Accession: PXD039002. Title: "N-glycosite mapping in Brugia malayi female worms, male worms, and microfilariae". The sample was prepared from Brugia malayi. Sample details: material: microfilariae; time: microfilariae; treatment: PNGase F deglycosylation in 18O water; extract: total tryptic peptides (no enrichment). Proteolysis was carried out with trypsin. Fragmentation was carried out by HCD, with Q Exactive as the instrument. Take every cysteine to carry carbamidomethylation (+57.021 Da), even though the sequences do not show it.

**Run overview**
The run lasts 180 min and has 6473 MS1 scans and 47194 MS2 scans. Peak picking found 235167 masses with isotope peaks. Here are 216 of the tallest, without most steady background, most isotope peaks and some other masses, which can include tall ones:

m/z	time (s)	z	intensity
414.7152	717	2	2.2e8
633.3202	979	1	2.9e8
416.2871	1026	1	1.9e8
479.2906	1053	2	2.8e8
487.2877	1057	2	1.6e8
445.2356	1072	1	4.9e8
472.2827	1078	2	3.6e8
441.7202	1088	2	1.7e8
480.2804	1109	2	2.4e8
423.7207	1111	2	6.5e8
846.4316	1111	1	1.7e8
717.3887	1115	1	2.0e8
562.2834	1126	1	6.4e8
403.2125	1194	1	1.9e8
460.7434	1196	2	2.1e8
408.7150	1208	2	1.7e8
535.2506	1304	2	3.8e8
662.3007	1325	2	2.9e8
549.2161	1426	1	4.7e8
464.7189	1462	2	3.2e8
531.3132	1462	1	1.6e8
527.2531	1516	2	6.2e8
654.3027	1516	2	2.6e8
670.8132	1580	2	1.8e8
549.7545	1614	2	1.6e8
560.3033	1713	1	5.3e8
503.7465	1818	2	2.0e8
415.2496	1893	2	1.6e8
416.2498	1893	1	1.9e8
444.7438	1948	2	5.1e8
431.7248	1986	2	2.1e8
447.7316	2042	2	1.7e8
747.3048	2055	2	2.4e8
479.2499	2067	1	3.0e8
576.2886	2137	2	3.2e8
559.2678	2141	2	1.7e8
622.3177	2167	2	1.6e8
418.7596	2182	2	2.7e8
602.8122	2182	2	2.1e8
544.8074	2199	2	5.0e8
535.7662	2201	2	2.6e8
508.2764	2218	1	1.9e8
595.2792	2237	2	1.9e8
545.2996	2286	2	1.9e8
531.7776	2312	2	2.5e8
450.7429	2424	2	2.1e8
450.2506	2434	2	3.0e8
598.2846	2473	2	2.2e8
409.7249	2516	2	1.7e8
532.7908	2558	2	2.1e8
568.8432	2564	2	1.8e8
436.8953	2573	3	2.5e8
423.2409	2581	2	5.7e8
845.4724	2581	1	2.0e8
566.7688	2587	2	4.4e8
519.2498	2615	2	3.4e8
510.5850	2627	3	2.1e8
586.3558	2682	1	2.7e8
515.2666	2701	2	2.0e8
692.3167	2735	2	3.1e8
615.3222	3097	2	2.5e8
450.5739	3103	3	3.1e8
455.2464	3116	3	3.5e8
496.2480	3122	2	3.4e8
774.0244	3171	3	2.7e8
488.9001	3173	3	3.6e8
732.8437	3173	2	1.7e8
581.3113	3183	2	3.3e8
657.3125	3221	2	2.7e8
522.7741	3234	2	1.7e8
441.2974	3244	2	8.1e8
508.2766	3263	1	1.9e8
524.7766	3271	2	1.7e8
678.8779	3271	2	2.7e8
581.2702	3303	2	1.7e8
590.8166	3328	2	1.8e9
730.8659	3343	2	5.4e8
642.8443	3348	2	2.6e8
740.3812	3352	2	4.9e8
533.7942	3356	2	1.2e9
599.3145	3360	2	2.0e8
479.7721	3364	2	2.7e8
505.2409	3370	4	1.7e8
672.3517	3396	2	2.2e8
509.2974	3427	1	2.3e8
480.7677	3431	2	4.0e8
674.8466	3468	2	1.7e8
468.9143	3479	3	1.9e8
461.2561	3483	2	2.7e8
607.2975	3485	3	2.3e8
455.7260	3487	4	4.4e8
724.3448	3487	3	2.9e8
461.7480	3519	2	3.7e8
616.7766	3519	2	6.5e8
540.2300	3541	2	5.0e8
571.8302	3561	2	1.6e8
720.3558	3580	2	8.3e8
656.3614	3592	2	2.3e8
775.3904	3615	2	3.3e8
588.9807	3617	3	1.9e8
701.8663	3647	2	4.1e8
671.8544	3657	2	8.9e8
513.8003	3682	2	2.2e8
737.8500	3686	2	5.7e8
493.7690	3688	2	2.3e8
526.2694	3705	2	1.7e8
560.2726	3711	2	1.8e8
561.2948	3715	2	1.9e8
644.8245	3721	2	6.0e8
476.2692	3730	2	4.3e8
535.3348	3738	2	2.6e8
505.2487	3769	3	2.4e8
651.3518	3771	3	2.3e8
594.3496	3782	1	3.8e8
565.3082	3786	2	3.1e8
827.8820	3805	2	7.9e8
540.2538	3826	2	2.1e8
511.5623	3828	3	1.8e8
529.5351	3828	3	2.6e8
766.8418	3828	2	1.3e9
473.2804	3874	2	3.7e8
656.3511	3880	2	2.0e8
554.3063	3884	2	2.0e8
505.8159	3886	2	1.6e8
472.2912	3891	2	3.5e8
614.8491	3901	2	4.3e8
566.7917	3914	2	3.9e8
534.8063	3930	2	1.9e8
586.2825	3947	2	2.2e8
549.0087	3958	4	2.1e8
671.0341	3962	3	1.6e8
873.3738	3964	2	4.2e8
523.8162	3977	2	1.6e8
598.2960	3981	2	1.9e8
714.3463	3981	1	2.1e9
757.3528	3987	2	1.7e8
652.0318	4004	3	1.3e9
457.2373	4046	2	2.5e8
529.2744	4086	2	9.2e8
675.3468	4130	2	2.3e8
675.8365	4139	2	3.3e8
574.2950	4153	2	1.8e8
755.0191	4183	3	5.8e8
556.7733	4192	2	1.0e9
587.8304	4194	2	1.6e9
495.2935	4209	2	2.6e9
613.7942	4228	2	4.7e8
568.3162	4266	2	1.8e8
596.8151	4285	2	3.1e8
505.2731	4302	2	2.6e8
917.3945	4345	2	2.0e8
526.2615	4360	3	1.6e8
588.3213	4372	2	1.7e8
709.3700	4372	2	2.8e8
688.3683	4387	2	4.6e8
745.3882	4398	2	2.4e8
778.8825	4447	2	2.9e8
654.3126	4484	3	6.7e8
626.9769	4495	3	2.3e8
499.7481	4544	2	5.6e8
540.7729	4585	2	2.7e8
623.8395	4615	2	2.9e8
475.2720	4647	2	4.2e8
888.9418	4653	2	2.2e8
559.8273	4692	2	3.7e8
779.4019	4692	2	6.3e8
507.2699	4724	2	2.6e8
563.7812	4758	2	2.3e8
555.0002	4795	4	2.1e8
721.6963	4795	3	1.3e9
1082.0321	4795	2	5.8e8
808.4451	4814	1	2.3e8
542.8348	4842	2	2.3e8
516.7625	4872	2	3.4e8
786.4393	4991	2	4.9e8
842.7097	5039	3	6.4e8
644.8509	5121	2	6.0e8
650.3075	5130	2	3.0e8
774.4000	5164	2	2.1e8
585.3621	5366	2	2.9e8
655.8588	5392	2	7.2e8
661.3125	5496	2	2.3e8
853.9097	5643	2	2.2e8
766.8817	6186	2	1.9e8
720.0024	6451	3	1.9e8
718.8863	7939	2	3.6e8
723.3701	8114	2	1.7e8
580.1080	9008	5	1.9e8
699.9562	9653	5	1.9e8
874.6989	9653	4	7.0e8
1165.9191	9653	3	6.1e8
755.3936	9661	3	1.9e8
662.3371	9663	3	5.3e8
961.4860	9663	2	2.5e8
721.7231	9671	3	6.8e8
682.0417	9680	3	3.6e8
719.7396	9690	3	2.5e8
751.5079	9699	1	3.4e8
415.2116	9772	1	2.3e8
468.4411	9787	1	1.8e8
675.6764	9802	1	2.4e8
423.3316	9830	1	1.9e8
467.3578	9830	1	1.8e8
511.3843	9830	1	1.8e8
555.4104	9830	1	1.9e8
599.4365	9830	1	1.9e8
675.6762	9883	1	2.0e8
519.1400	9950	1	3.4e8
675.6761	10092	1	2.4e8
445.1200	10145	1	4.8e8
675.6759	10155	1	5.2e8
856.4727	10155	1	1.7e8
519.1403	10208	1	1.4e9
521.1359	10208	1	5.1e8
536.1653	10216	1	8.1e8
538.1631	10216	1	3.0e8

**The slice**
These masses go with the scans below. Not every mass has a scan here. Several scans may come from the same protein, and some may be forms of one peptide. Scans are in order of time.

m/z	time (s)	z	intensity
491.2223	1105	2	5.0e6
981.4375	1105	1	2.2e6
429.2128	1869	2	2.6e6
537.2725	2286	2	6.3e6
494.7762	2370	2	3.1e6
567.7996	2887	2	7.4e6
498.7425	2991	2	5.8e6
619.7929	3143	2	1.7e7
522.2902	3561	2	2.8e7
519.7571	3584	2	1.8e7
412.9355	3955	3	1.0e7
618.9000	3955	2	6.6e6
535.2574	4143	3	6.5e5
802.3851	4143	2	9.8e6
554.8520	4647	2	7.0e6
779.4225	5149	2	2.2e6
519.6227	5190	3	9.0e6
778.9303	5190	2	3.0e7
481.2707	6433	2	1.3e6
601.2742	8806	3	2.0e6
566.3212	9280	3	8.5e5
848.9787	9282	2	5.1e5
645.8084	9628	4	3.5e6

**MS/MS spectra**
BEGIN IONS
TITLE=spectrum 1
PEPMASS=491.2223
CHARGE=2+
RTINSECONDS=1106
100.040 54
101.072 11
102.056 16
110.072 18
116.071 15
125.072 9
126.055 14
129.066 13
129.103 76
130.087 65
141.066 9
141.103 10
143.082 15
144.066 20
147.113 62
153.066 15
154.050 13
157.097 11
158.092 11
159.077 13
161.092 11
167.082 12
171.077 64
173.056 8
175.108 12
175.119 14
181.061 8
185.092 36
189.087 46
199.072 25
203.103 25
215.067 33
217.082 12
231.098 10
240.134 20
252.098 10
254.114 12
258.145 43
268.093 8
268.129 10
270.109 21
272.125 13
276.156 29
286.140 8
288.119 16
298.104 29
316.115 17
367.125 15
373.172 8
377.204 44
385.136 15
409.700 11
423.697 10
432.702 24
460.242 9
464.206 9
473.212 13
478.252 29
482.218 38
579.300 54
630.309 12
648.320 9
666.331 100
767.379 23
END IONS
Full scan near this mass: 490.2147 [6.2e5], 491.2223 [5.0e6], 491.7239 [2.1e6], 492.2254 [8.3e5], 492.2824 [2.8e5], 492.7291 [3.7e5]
What each peak is: 100.040: b1; 102.056: immonium E; 129.103: y1-H2O; 130.087: y1-NH3; 147.113: y1; 161.092: int. TS-CO; 171.077: int. TS-H2O; 175.108: int. TT-CO; 185.092: int. TT-H2O; 189.087: int. TS; 199.072: int. DT-H2O; 203.103: int. TT; 215.067: b2; 217.082: int. DT; 231.098: int. TE; 258.145: y2-H2O; 276.156: y2; 288.119: a3; 298.104: b3-H2O; 316.115: b3; 377.204: y3; 385.136: b4-H2O; 432.702: y8-H2O^2; 460.242: y4-H2O; 478.252: y4; 482.218: parent-H2O^2; 579.300: y5; 648.320: y6-H2O; 666.331: y6; 767.379: y7
Match: (ac)-GDTSTTTEK
ID confidence: near certain, 99%
Protein: Large ribosomal subunit protein uL30 (bma-rpl-7, A0A0I9N3I6)

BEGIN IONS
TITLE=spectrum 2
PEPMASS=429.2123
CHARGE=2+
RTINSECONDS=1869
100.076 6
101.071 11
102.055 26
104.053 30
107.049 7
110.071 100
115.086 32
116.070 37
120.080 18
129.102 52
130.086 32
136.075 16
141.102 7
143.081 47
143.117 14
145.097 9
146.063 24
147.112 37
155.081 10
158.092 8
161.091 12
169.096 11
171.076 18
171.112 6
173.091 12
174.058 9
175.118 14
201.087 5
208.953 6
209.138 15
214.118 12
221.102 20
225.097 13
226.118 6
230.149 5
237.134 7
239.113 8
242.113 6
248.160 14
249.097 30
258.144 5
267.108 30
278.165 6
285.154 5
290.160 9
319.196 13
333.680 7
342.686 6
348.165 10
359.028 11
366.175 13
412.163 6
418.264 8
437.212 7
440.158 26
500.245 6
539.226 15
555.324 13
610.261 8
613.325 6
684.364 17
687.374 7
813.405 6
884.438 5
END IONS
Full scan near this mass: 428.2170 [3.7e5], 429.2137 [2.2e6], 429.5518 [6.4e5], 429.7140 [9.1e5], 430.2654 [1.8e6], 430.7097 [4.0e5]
What each peak is: 102.055: immonium E; 104.053: immonium M; 110.071: immonium H; 129.102: y1-H2O; 130.086: y1-NH3; 146.063: a1; 147.112: y1; 174.058: b1; 230.149: y2-H2O; 248.160: y2; 278.165: y5^2; 319.196: y3; 333.680: y6-H2O^2; 342.686: y6^2; 348.165: int. EHV-H2O; 366.175: int. EHV; 412.163: a3; 418.264: y4; 437.212: int. EHVA; 440.158: b3; 539.226: b4; 555.324: y5; 610.261: b5; 684.364: y6
Match: (ac)-MEHVATK
ID confidence: near certain, 99%
Protein: Uncharacterized protein (Bm17482, A0A4E9FAQ0)

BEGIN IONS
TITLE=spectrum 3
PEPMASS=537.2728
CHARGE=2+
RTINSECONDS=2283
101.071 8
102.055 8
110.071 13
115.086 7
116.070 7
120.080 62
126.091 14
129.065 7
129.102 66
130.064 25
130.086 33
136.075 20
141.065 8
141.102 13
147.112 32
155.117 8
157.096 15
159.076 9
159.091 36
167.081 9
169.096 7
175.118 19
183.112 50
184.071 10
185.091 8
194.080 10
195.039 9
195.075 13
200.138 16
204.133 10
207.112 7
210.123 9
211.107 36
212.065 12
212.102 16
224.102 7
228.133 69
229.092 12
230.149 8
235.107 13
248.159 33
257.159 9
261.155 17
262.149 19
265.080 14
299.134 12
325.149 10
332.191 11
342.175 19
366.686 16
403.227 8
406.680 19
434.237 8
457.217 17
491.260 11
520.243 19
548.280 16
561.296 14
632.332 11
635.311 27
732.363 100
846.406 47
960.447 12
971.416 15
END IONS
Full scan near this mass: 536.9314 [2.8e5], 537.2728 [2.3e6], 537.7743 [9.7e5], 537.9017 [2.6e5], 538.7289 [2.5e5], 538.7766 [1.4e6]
What each peak is: 129.102: y1-H2O; 130.086: y1-NH3; 147.112: y1; 157.096: int. PS-CO; 159.091: immonium W; 167.081: int. PS-H2O; 185.091: int. PS; 200.138: a2; 210.123: b2-H2O; 211.107: b2-NH3; 212.102: int. NP; 228.133: b2; 229.092: int. NN; 230.149: y2-H2O; 248.159: y2; 299.134: int. NPS; 325.149: b3-NH3; 342.175: b3; 366.686: y7^2; 434.237: y3; 491.260: y4; 548.280: y5; 635.311: y6; 732.363: y7; 846.406: y8; 960.447: y9
Match: LNNPSGGWTK
ID confidence: near certain, 99%
Protein: Large ribosomal subunit protein uL30 (bma-rpl-7, A0A0I9N3I6)

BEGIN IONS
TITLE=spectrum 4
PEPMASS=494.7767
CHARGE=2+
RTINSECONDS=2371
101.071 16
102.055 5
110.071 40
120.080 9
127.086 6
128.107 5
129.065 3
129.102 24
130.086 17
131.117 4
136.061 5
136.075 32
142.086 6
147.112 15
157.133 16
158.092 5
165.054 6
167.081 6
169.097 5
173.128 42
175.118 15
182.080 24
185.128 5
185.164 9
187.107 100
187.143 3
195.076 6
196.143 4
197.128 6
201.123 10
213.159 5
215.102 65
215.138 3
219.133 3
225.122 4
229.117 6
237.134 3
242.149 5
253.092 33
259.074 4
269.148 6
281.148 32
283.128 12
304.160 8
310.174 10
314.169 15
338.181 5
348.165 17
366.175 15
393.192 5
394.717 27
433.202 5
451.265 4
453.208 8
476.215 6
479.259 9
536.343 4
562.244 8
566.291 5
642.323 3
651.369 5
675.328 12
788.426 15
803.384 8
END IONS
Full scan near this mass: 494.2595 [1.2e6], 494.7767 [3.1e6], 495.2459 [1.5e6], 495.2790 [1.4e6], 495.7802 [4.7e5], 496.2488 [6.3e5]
What each peak is: 110.071: immonium H; 129.102: y1-H2O; 130.086: y1-NH3; 136.075: immonium Y; 147.112: y1; 173.128: a2; 201.123: b2; 310.174: y2; 338.181: b3; 366.175: int. HDL; 394.717: y6^2; 453.208: b4; 479.259: int. HDLI; 536.343: y4; 566.291: b5; 651.369: y5; 788.426: y6
Match: TVHDLIYK
ID confidence: near certain, 99%
Protein: Large ribosomal subunit protein uL30 (bma-rpl-7, A0A0I9N3I6)

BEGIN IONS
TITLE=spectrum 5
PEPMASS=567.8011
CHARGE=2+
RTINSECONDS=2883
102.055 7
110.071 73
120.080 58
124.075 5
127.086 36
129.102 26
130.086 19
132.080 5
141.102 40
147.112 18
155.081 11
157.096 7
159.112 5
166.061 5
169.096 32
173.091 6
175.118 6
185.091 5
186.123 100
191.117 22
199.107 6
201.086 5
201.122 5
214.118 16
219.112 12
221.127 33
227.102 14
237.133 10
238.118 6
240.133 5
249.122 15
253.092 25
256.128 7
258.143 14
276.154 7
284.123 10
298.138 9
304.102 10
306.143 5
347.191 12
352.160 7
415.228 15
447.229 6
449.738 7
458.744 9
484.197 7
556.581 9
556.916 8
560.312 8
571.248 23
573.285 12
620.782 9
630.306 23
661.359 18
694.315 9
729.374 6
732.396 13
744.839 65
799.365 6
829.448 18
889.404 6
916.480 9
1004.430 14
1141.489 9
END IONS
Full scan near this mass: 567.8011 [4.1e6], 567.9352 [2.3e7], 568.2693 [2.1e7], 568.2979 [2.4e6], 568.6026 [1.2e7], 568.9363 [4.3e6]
What each peak is: 120.080: immonium F; 175.118: y1; 191.117: a2; 219.112: b2; 238.118: int. SPA-H2O; 256.128: int. SPA; 306.143: b3; 415.228: y8^2; 447.229: y4; 449.738: y9-H2O^2; 458.744: y9^2; 560.312: y5; 661.359: y6; 732.396: y7; 829.448: y8; 916.480: y9
Match: AFSPATLNTGR
ID confidence: near certain, 99%
Protein: BMA-SEC-61 (bma-sec-61.a, A0A0H5S763)
Likely interfering peptide: NVTFVHDCVGPEAEK, charge 3, m/z 567.94; its peaks: 147.112: y1; 214.118: b2; 276.154: y2; 347.191: y3; 573.285: y5; 630.306: y6; 729.374: y7; 889.404: y8; 1004.430: y9; 1141.489: y10

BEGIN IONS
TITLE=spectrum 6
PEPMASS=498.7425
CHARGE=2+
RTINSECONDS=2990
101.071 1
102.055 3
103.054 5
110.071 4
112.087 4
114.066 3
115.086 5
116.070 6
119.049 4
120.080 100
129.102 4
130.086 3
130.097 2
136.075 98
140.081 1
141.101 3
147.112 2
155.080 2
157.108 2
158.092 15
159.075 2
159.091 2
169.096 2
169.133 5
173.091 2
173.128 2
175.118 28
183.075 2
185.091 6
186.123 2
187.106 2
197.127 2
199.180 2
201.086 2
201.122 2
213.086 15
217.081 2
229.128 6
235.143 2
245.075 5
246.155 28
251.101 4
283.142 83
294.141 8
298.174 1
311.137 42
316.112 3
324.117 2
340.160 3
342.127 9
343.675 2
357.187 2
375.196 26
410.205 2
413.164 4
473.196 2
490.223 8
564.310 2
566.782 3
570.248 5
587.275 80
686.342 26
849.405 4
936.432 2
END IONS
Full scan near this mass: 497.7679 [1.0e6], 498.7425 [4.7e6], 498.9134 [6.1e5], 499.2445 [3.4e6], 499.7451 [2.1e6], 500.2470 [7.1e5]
What each peak is: 102.055: immonium E; 112.087: immonium R-NH3; 120.080: immonium F; 136.075: immonium Y; 157.108: y1-H2O; 158.092: y1-NH3; 169.133: int. VP-CO; 173.091: int. EA-CO; 175.118: y1; 183.075: int. EA-H2O; 185.091: int. PD-CO; 197.127: int. VP; 201.086: int. EA; 213.086: int. PD; 217.081: int. DE-CO; 229.128: y2-NH3; 245.075: int. DE; 246.155: y2; 283.142: a2; 294.141: y5^2; 311.137: b2; 316.112: int. DEA; 324.117: int. PDE-H2O; 342.127: int. PDE; 343.675: y6^2; 357.187: y3-H2O; 375.196: y3; 410.205: b3; 413.164: int. PDEA; 473.196: y4-NH3; 490.223: y4; 570.248: y5-NH3; 587.275: y5; 686.342: y6; 849.405: y7
Match: FYVPDEAR
ID confidence: near certain, 99%
Protein: Large ribosomal subunit protein uL30 (bma-rpl-7, A0A0I9N3I6)

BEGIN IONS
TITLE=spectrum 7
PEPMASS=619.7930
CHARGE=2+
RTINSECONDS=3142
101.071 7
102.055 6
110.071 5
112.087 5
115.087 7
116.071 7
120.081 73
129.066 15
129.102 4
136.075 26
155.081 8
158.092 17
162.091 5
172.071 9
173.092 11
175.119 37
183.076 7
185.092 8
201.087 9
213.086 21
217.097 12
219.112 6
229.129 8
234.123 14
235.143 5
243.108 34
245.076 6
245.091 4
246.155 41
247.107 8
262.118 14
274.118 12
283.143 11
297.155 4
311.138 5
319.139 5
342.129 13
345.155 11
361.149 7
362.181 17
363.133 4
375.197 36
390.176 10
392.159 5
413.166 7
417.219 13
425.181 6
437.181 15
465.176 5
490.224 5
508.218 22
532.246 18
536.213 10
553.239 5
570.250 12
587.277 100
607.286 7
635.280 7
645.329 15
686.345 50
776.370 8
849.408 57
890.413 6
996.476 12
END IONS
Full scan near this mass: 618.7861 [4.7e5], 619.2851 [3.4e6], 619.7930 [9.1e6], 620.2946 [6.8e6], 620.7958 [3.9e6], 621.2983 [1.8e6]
Compared with scan 6, the neutral mass is about 242.10 Da heavier. Recurring here: scan 6's y1, y2, y3, y4, y5, y6 and y7. Moved by the same mass: that scan's b2 to 553.239 (b5 here).
What each peak is: 101.071: a2; 102.055: immonium E; 112.087: immonium R-NH3; 120.081: immonium F; 129.066: b2; 136.075: immonium Y; 158.092: y1-NH3; 172.071: int. GN; 173.092: int. EA-CO; 175.119: y1; 183.076: int. EA-H2O; 185.092: int. PD-CO; 201.087: int. EA; 213.086: int. PD; 229.129: y2-NH3; 234.123: int. NF-CO; 243.108: b3; 245.076: int. DE; 246.155: y2; 262.118: int. NF; 283.143: int. FY-CO; 311.138: int. FY; 319.139: int. GNF; 342.129: int. PDE; 362.181: a4; 375.197: y3; 390.176: b4; 413.166: int. PDEA; 425.181: int. NFY; 490.224: y4; 536.213: b5-NH3; 553.239: b5; 570.250: y5-NH3; 587.277: y5; 635.280: b6-NH3; 686.345: y6; 849.408: y7; 996.476: y8
Match: AGNFYVPDEAR
ID confidence: near certain, 99%
Protein: Large ribosomal subunit protein uL30 (bma-rpl-7, A0A0I9N3I6)

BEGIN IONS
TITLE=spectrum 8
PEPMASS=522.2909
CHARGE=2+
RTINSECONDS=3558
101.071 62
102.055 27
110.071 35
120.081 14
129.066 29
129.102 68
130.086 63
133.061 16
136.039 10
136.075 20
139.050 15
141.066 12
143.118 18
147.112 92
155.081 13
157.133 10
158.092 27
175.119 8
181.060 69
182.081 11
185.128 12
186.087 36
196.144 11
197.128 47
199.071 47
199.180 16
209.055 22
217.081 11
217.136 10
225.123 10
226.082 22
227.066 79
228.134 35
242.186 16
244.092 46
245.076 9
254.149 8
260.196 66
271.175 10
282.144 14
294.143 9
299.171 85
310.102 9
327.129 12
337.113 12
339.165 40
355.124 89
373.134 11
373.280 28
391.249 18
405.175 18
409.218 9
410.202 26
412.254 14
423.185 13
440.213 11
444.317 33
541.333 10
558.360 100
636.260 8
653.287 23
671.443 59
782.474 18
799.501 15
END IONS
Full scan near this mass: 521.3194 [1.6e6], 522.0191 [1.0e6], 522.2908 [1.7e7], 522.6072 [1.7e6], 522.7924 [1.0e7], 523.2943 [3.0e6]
What each peak is: 101.071: immonium Q; 102.055: a1; 129.102: y1-H2O; 130.086: y1-NH3; 147.112: y1; 157.133: int. AL-CO; 158.092: int. NA-CO; 185.128: int. AL; 186.087: int. NA; 217.081: a2; 227.066: b2-H2O; 228.134: int. IN; 242.186: y2-H2O; 244.092: int. DQ; 245.076: b2; 260.196: y2; 299.171: int. INA; 355.124: b3-H2O; 373.134: b3; 373.280: y3; 412.254: int. INAL; 444.317: y4; 541.333: y5-NH3; 558.360: y5; 653.287: b6-H2O; 671.443: y6; 782.474: y7-NH3; 799.501: y7
Match: EDQINALLK
ID confidence: near certain, 99%
Protein: Large ribosomal subunit protein uL30 (bma-rpl-7, A0A0I9N3I6)

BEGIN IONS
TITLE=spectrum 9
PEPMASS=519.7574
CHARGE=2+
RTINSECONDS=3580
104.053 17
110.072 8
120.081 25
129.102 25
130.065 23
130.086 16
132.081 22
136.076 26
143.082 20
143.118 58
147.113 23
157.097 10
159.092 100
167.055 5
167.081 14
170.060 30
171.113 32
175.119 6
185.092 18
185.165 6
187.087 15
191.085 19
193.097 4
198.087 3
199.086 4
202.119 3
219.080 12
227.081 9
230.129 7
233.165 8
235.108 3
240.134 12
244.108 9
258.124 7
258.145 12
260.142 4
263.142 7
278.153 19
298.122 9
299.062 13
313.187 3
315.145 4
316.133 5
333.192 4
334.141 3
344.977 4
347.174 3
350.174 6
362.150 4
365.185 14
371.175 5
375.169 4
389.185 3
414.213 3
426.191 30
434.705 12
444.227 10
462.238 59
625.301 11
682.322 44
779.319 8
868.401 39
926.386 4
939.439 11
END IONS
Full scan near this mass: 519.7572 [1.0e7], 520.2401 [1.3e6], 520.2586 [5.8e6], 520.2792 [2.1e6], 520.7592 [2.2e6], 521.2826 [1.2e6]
What each peak is: 104.053: immonium M; 129.102: y1-H2O; 130.086: y1-NH3; 136.076: immonium Y; 143.118: a2; 147.113: y1; 157.097: int. PS-CO; 159.092: immonium W; 167.081: int. PS-H2O; 171.113: b2; 185.092: int. PS; 191.085: int. SM-CO; 219.080: int. SM; 230.129: int. AW-CO; 244.108: int. WG; 258.124: int. AW; 260.142: y2-H2O; 278.153: y2; 298.122: int. PSM-H2O; 315.145: int. AWG; 316.133: int. PSM; 347.174: y3-H2O; 365.185: y3; 414.213: b4; 426.191: y7-NH3^2; 434.705: y7^2; 444.227: y4-H2O; 462.238: y4; 625.301: y5; 682.322: y6; 868.401: y7; 939.439: y8
Match: VAWGYPSMK
ID confidence: near certain, 99%
Protein: Large ribosomal subunit protein uL30 (bma-rpl-7, A0A0I9N3I6)

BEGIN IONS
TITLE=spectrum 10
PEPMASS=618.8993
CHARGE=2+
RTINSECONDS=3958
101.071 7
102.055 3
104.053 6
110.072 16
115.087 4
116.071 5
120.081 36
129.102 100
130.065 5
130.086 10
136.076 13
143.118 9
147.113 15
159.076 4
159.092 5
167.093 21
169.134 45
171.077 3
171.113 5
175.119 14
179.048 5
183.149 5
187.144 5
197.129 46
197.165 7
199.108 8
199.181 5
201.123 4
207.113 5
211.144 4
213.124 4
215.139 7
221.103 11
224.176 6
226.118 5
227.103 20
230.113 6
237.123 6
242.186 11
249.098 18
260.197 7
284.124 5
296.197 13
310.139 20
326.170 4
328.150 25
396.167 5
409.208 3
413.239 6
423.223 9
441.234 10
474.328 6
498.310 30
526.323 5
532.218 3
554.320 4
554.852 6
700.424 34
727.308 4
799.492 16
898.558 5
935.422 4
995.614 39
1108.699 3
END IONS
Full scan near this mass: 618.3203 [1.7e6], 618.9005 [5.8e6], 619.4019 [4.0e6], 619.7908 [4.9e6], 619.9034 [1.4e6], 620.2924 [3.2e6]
What each peak is: 102.055: immonium E; 129.102: y1-H2O; 130.086: y1-NH3; 147.113: y1; 224.176: b2-H2O; 242.186: b2; 260.197: y2; 296.197: int. PVV; 310.139: int. PET-H2O; 326.170: int. VPE; 328.150: int. PET; 441.234: int. PETI; 474.328: y4; 498.310: y9^2; 554.320: int. PETIL; 554.852: y10^2; 700.424: y6; 799.492: y7; 898.558: y8; 995.614: y9; 1108.699: y10
Match: KLPVVPETILK
ID confidence: near certain, 99%
Protein: Large ribosomal subunit protein uL30 (bma-rpl-7, A0A0I9N3I6)

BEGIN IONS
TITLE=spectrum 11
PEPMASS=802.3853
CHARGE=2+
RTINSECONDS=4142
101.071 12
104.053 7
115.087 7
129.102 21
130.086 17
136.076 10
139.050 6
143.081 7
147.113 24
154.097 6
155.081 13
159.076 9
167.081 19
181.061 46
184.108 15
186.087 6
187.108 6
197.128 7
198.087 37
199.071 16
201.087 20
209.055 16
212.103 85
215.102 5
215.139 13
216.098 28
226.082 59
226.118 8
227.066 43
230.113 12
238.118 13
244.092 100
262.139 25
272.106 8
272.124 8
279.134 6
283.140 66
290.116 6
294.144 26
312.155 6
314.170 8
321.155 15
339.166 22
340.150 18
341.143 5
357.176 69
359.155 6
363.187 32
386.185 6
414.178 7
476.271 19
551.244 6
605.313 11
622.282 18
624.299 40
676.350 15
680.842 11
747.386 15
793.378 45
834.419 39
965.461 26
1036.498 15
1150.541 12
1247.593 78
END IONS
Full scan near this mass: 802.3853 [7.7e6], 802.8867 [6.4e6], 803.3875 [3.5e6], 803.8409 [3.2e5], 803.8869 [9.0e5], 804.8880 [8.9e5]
What each peak is: 101.071: a1; 104.053: immonium M; 115.087: int. AA-CO; 129.102: y1-H2O; 130.086: y1-NH3; 143.081: int. AA; 147.113: y1; 159.076: int. SA; 184.108: int. PN-CO; 186.087: int. NA; 197.128: int. LT-H2O; 201.087: int. AE; 212.103: int. PN; 215.139: int. LT; 216.098: a2; 226.082: b2-H2O; 227.066: b2-NH3; 230.113: int. SAA; 244.092: b2; 262.139: y2; 272.106: int. AMS-H2O; 272.124: int. AAE; 283.140: int. PNA; 290.116: int. AMS; 314.170: int. AEL; 339.166: b3-H2O; 340.150: b3-NH3; 357.176: b3; 359.155: int. SAAE; 363.187: y3; 414.178: int. PNAM; 476.271: y4; 551.244: b5-NH3; 605.313: y5; 622.282: b6-NH3; 624.299: y12^2; 676.350: y6; 680.842: y13^2; 747.386: y7; 793.378: parent-H2O^2; 834.419: y8; 965.461: y9; 1036.498: y10; 1150.541: y11; 1247.593: y12
Match: QDLPNAMSAAELTDK
ID confidence: near certain, 99%
Protein: a variant or close relative of ADP-ribosylation factor (Bma-arf-1.2, A0A4E9F106)

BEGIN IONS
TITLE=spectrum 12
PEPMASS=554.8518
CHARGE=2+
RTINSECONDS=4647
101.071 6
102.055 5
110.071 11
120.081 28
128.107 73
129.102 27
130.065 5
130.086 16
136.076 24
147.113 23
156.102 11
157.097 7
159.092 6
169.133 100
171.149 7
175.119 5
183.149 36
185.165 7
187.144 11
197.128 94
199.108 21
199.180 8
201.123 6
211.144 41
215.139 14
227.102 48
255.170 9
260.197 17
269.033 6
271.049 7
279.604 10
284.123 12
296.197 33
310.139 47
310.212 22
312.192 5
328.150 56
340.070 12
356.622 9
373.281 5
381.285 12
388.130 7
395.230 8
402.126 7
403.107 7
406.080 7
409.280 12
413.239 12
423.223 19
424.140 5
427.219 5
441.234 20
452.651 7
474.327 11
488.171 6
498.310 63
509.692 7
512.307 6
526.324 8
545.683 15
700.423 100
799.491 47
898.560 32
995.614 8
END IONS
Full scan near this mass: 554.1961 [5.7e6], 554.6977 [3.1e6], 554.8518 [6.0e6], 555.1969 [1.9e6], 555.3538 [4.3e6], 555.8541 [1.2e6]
Relative to scan 10, this peptide measures about 128.10 Da lighter. Recurring here: that scan's y1, y2, y4, y6, y7, y8, y9 and y9^2.
What each peak is: 102.055: immonium E; 129.102: y1-H2O; 130.086: y1-NH3; 147.113: y1; 183.149: a2; 211.144: b2; 260.197: y2; 296.197: int. PVV; 310.139: int. PET-H2O; 310.212: b3; 328.150: int. PET; 373.281: y3; 381.285: a4; 409.280: b4; 427.219: int. VPET; 441.234: int. PETI; 474.327: y4; 498.310: y9^2; 700.423: y6; 799.491: y7; 898.560: y8; 995.614: y9
Match: LPVVPETILK
ID confidence: near certain, 99%
Protein: Large ribosomal subunit protein uL30 (bma-rpl-7, A0A0I9N3I6)

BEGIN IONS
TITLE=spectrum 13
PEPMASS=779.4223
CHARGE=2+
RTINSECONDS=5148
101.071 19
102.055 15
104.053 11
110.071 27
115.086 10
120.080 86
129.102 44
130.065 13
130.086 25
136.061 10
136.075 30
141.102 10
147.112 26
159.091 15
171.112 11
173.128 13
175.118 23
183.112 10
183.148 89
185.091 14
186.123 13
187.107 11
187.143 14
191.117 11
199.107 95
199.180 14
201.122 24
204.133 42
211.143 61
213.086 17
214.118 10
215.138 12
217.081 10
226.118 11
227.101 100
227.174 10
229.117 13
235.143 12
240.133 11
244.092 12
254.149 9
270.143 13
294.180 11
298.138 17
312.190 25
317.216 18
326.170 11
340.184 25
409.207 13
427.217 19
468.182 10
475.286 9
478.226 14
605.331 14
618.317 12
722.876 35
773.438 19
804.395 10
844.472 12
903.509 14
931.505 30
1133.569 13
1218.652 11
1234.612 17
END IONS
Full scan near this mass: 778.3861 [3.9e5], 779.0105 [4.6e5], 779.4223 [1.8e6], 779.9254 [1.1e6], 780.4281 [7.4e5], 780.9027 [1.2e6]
What each peak is: 102.055: immonium E; 129.102: y1-H2O; 130.086: y1-NH3; 147.112: y1; 183.148: a2; 186.123: y2-H2O; 187.107: y2-NH3; 204.133: y2; 211.143: b2; 294.180: int. PIT-H2O; 312.190: int. PIT; 317.216: y3; 427.217: int. PITD; 475.286: y5; 722.876: y14^2; 903.509: y9; 1133.569: y11; 1234.612: y12
Match: IPITDN(deam)SIVESALGK
ID confidence: near certain, 98%
Protein: Large ribosomal subunit protein uL30 (bma-rpl-7, A0A0I9N3I6)

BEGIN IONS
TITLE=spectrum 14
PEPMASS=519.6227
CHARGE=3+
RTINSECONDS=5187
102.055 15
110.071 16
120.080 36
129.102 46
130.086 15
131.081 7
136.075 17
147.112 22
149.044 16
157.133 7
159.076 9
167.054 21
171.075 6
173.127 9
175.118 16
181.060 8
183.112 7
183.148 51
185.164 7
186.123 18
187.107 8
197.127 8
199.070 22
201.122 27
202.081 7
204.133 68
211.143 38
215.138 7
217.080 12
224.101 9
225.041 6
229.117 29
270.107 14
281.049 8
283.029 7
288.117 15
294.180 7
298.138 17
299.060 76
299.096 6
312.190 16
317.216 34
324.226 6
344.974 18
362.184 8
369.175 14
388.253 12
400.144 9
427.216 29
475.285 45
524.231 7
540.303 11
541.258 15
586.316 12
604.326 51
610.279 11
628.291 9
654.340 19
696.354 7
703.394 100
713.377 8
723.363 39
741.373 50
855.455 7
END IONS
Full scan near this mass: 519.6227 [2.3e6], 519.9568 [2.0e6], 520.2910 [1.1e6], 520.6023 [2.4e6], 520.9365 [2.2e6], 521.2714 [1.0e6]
Against scan 13, this peptide measures about 0.98 Da lighter. Recurring here: that scan's b2, y1, y2, y3 and y5.
What each peak is: 102.055: immonium E; 129.102: y1-H2O; 130.086: y1-NH3; 131.081: int. SA-CO; 147.112: y1; 159.076: int. SA; 173.127: int. SI-CO; 183.112: int. SI-H2O; 183.148: a2; 186.123: y2-H2O; 187.107: y2-NH3; 197.127: int. IT-H2O; 199.070: int. TD-H2O; 201.122: int. SI; 202.081: int. NS; 204.133: y2; 211.143: b2; 215.138: int. IT; 217.080: int. TD; 229.117: int. VE; 270.107: int. ESA-H2O; 288.117: int. ESA; 294.180: int. PIT-H2O; 312.190: int. PIT; 317.216: y3; 324.226: b3; 388.253: y4; 427.216: int. PITD; 475.285: y5; 540.303: b5; 541.258: int. PITDN; 586.316: y6-H2O; 604.326: y6; 628.291: int. PITDNS; 654.340: b6; 703.394: y7; 713.377: y14-H2O^2; 723.363: b7-H2O; 741.373: b7
Match: IPITDNSIVESALGK
ID confidence: near certain, 99%
Protein: Large ribosomal subunit protein uL30 (bma-rpl-7, A0A0I9N3I6)

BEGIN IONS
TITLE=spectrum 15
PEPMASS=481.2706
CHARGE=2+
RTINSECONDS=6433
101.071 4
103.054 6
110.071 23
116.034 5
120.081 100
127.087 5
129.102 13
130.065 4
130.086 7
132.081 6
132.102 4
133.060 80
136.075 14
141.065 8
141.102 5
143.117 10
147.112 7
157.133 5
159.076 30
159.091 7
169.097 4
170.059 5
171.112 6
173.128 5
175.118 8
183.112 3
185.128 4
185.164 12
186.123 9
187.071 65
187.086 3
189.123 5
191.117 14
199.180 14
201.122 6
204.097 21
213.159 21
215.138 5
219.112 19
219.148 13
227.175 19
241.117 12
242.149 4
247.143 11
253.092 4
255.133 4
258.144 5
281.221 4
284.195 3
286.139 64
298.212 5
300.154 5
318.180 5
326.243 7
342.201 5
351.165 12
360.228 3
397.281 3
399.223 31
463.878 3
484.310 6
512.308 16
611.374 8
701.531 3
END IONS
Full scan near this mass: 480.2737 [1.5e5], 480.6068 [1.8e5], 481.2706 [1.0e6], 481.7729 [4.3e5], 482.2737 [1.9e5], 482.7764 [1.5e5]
What each peak is: 116.034: y1-NH3; 120.081: immonium F; 133.060: y1; 143.117: int. AV-CO; 159.076: a2; 171.112: int. AV; 185.164: int. VL-CO; 187.071: b2; 191.117: int. FA-CO; 199.180: int. LL-CO; 204.097: y2; 213.159: int. VL; 219.112: int. FA; 219.148: int. VF-CO; 227.175: int. LL; 247.143: int. VF; 258.144: a3; 284.195: int. AVL; 286.139: b3; 318.180: int. VFA; 326.243: int. VLL; 351.165: y3; 360.228: int. LVF; 397.281: int. AVLL; 399.223: b4; 484.310: a5; 512.308: b5; 611.374: b6
Match: DAVLLVFAN
ID confidence: near certain, 99%
Protein: ADP-ribosylation factor (Bma-arf-1.2, A0A4E9F106)

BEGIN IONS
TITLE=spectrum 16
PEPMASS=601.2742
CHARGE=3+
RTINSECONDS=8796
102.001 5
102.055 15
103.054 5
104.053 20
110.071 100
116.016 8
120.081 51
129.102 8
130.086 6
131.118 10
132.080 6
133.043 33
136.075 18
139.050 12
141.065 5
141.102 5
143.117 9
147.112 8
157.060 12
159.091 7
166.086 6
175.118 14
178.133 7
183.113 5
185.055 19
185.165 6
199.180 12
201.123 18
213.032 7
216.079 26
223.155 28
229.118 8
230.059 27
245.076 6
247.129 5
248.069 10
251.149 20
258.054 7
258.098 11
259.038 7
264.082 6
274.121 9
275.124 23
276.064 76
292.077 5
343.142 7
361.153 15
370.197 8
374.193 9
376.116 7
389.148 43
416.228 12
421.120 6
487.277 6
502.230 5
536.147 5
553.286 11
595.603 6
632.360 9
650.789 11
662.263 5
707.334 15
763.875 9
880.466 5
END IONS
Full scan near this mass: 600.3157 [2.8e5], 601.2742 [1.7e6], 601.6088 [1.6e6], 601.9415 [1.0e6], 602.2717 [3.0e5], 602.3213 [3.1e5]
What each peak is: 102.055: immonium E; 104.053: immonium M; 110.071: immonium H; 120.081: immonium F; 133.043: a1; 166.086: y1; 201.123: int. DI-CO; 223.155: int. HI-CO; 229.118: int. DI; 245.076: int. ED; 247.129: int. HH-CO; 248.069: a2; 251.149: int. HI; 258.054: b2-H2O; 264.082: int. CM-CO; 274.121: int. IC; 275.124: int. HH; 276.064: b2; 292.077: int. CM; 361.153: a3; 374.193: int. VHH; 376.116: int. MED; 389.148: b3; 416.228: y3; 421.120: int. CME; 487.277: int. LVHH; 502.230: b4; 536.147: int. CMED; 553.286: y4; 650.789: y10^2; 662.263: b5; 707.334: y11^2; 763.875: y12^2; 880.466: y7
Match: CDIICMEDLVHHIF
ID confidence: near certain, 99%
Protein: Large ribosomal subunit protein uL30 (bma-rpl-7, A0A0I9N3I6)

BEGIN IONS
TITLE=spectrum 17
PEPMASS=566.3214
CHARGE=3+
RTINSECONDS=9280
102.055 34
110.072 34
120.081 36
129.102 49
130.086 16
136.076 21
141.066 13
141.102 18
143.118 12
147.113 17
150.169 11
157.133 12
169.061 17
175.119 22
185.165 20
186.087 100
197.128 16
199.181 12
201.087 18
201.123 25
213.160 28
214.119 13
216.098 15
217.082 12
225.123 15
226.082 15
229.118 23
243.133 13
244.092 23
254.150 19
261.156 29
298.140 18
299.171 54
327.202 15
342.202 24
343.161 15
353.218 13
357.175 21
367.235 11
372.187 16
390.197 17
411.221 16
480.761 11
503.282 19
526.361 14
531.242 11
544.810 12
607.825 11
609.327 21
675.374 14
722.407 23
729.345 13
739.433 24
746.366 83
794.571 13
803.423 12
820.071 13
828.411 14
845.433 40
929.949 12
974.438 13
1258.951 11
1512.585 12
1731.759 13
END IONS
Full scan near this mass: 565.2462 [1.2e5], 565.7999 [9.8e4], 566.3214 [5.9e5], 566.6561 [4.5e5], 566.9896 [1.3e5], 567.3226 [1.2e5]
What each peak is: 102.055: immonium E; 129.102: y1-H2O; 130.086: y1-NH3; 147.113: y1; 169.061: b2-NH3; 186.087: b2; 261.156: y2; 299.171: b3; 327.202: int. NIV; 342.202: int. LDL; 343.161: int. VNE; 357.175: int. NEL; 372.187: y3-H2O; 390.197: y3; 503.282: y4; 609.327: b6-NH3; 722.407: b7-NH3; 729.345: y6-NH3; 739.433: b7; 746.366: y6; 828.411: y7-NH3; 845.433: y7
Match: ANIVLDLLVNELENK
ID confidence: near certain, 99%
Protein: HEAT repeat-containing protein 1 (bma-toe-1, A0A0H5S376)

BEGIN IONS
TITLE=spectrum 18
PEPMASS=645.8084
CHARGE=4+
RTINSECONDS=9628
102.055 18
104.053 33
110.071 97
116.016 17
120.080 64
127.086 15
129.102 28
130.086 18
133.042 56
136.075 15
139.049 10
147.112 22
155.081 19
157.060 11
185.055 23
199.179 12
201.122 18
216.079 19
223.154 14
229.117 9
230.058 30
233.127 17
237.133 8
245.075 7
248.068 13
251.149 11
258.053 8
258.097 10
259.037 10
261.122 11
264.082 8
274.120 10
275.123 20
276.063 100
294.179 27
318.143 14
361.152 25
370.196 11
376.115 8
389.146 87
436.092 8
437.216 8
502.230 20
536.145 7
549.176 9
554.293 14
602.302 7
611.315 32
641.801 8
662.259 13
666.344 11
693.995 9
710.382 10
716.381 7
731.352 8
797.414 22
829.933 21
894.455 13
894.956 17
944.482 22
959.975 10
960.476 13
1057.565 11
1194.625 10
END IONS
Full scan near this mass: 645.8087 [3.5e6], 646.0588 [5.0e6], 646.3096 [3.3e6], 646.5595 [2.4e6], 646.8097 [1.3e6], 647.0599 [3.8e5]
Relative to scan 16, this peptide measures about 778.40 Da heavier. The peaks in common include scan 16's b2, b3, b4 and b5. Moved by the same mass: scan 16's y1 to 944.482 (y8 here), y3 to 1194.625 (y10 here).
What each peak is: 102.055: immonium E; 104.053: immonium M; 110.071: immonium H; 120.080: immonium F; 127.086: int. GP-CO; 129.102: y1-H2O; 130.086: y1-NH3; 133.042: a1; 136.075: immonium Y; 147.112: y1; 155.081: int. GP; 201.122: int. DI-CO; 223.154: int. HI-CO; 229.117: int. DI; 233.127: int. PY-CO; 237.133: int. VH; 245.075: int. ED; 248.068: a2; 251.149: int. HI; 258.053: b2-H2O; 261.122: int. PY; 274.120: int. IC; 275.123: int. HH; 276.063: b2; 294.179: y2; 318.143: int. GPY; 361.152: a3; 376.115: int. MED; 389.146: b3; 502.230: b4; 536.145: int. CMED; 554.293: y4; 611.315: y5; 662.259: b5; 666.344: y11^2; 710.382: y6; 731.352: y18^3; 797.414: y7; 829.933: y14^2; 894.455: y15^2; 894.956: y15^2 13C; 944.482: y8; 959.975: y16^2; 960.476: y16^2 13C; 1057.565: y9; 1194.625: y10
Match: CDIICMEDLVHHIFSVGPYFK
ID confidence: near certain, 99%
Protein: Large ribosomal subunit protein uL30 (bma-rpl-7, A0A0I9N3I6)

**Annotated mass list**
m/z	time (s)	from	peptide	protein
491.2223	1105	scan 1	(ac)-GDTSTTTEK	bma-rpl-7
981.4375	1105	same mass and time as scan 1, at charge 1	(ac)-GDTSTTTEK	bma-rpl-7
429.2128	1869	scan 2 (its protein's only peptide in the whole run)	(ac)-MEHVATK	Uncharacterized protein (A0A4E9FAQ0) (rests on one peptide)
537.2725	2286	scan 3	LNNPSGGWTK	bma-rpl-7
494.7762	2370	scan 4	TVHDLIYK	bma-rpl-7
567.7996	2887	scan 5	AFSPATLNTGR	bma-sec-61.a
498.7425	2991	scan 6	FYVPDEAR	bma-rpl-7
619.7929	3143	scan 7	AGNFYVPDEAR	bma-rpl-7
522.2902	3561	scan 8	EDQINALLK	bma-rpl-7
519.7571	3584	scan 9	VAWGYPSMK	bma-rpl-7
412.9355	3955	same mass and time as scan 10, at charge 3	KLPVVPETILK	bma-rpl-7
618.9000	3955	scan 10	KLPVVPETILK	bma-rpl-7
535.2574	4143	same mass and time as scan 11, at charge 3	QDLPNAMSAAELTDK	a variant or close relative of Bma-arf-1.2
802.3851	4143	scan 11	QDLPNAMSAAELTDK	a variant or close relative of Bma-arf-1.2
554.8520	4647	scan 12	LPVVPETILK	bma-rpl-7
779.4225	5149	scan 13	IPITDN(deam)SIVESALGK	bma-rpl-7
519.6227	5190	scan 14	IPITDNSIVESALGK	bma-rpl-7
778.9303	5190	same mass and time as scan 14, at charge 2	IPITDNSIVESALGK	bma-rpl-7
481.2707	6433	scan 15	DAVLLVFAN	Bma-arf-1.2
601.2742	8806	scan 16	CDIICMEDLVHHIF	bma-rpl-7
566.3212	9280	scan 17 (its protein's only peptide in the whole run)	ANIVLDLLVNELENK	bma-toe-1 (rests on one peptide)
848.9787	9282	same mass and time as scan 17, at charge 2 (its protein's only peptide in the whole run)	ANIVLDLLVNELENK	bma-toe-1 (rests on one peptide)
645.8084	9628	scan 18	CDIICMEDLVHHIFSVGPYFK	bma-rpl-7

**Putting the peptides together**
- Scans 1, 3, 4, 6, 7, 8, 9, 10, 12, 13, 14, 16 and 18: 12 peptides of Large ribosomal subunit protein uL30 (bma-rpl-7, A0A0I9N3I6). These scans cover residues 2-21, 79-89, 141-157, 168-203, 214-223 and 238-246 of its 249 residues.
- Scans 11 and 15: 2 peptides of ADP-ribosylation factor (Bma-arf-1.2, A0A4E9F106) or of its close relatives.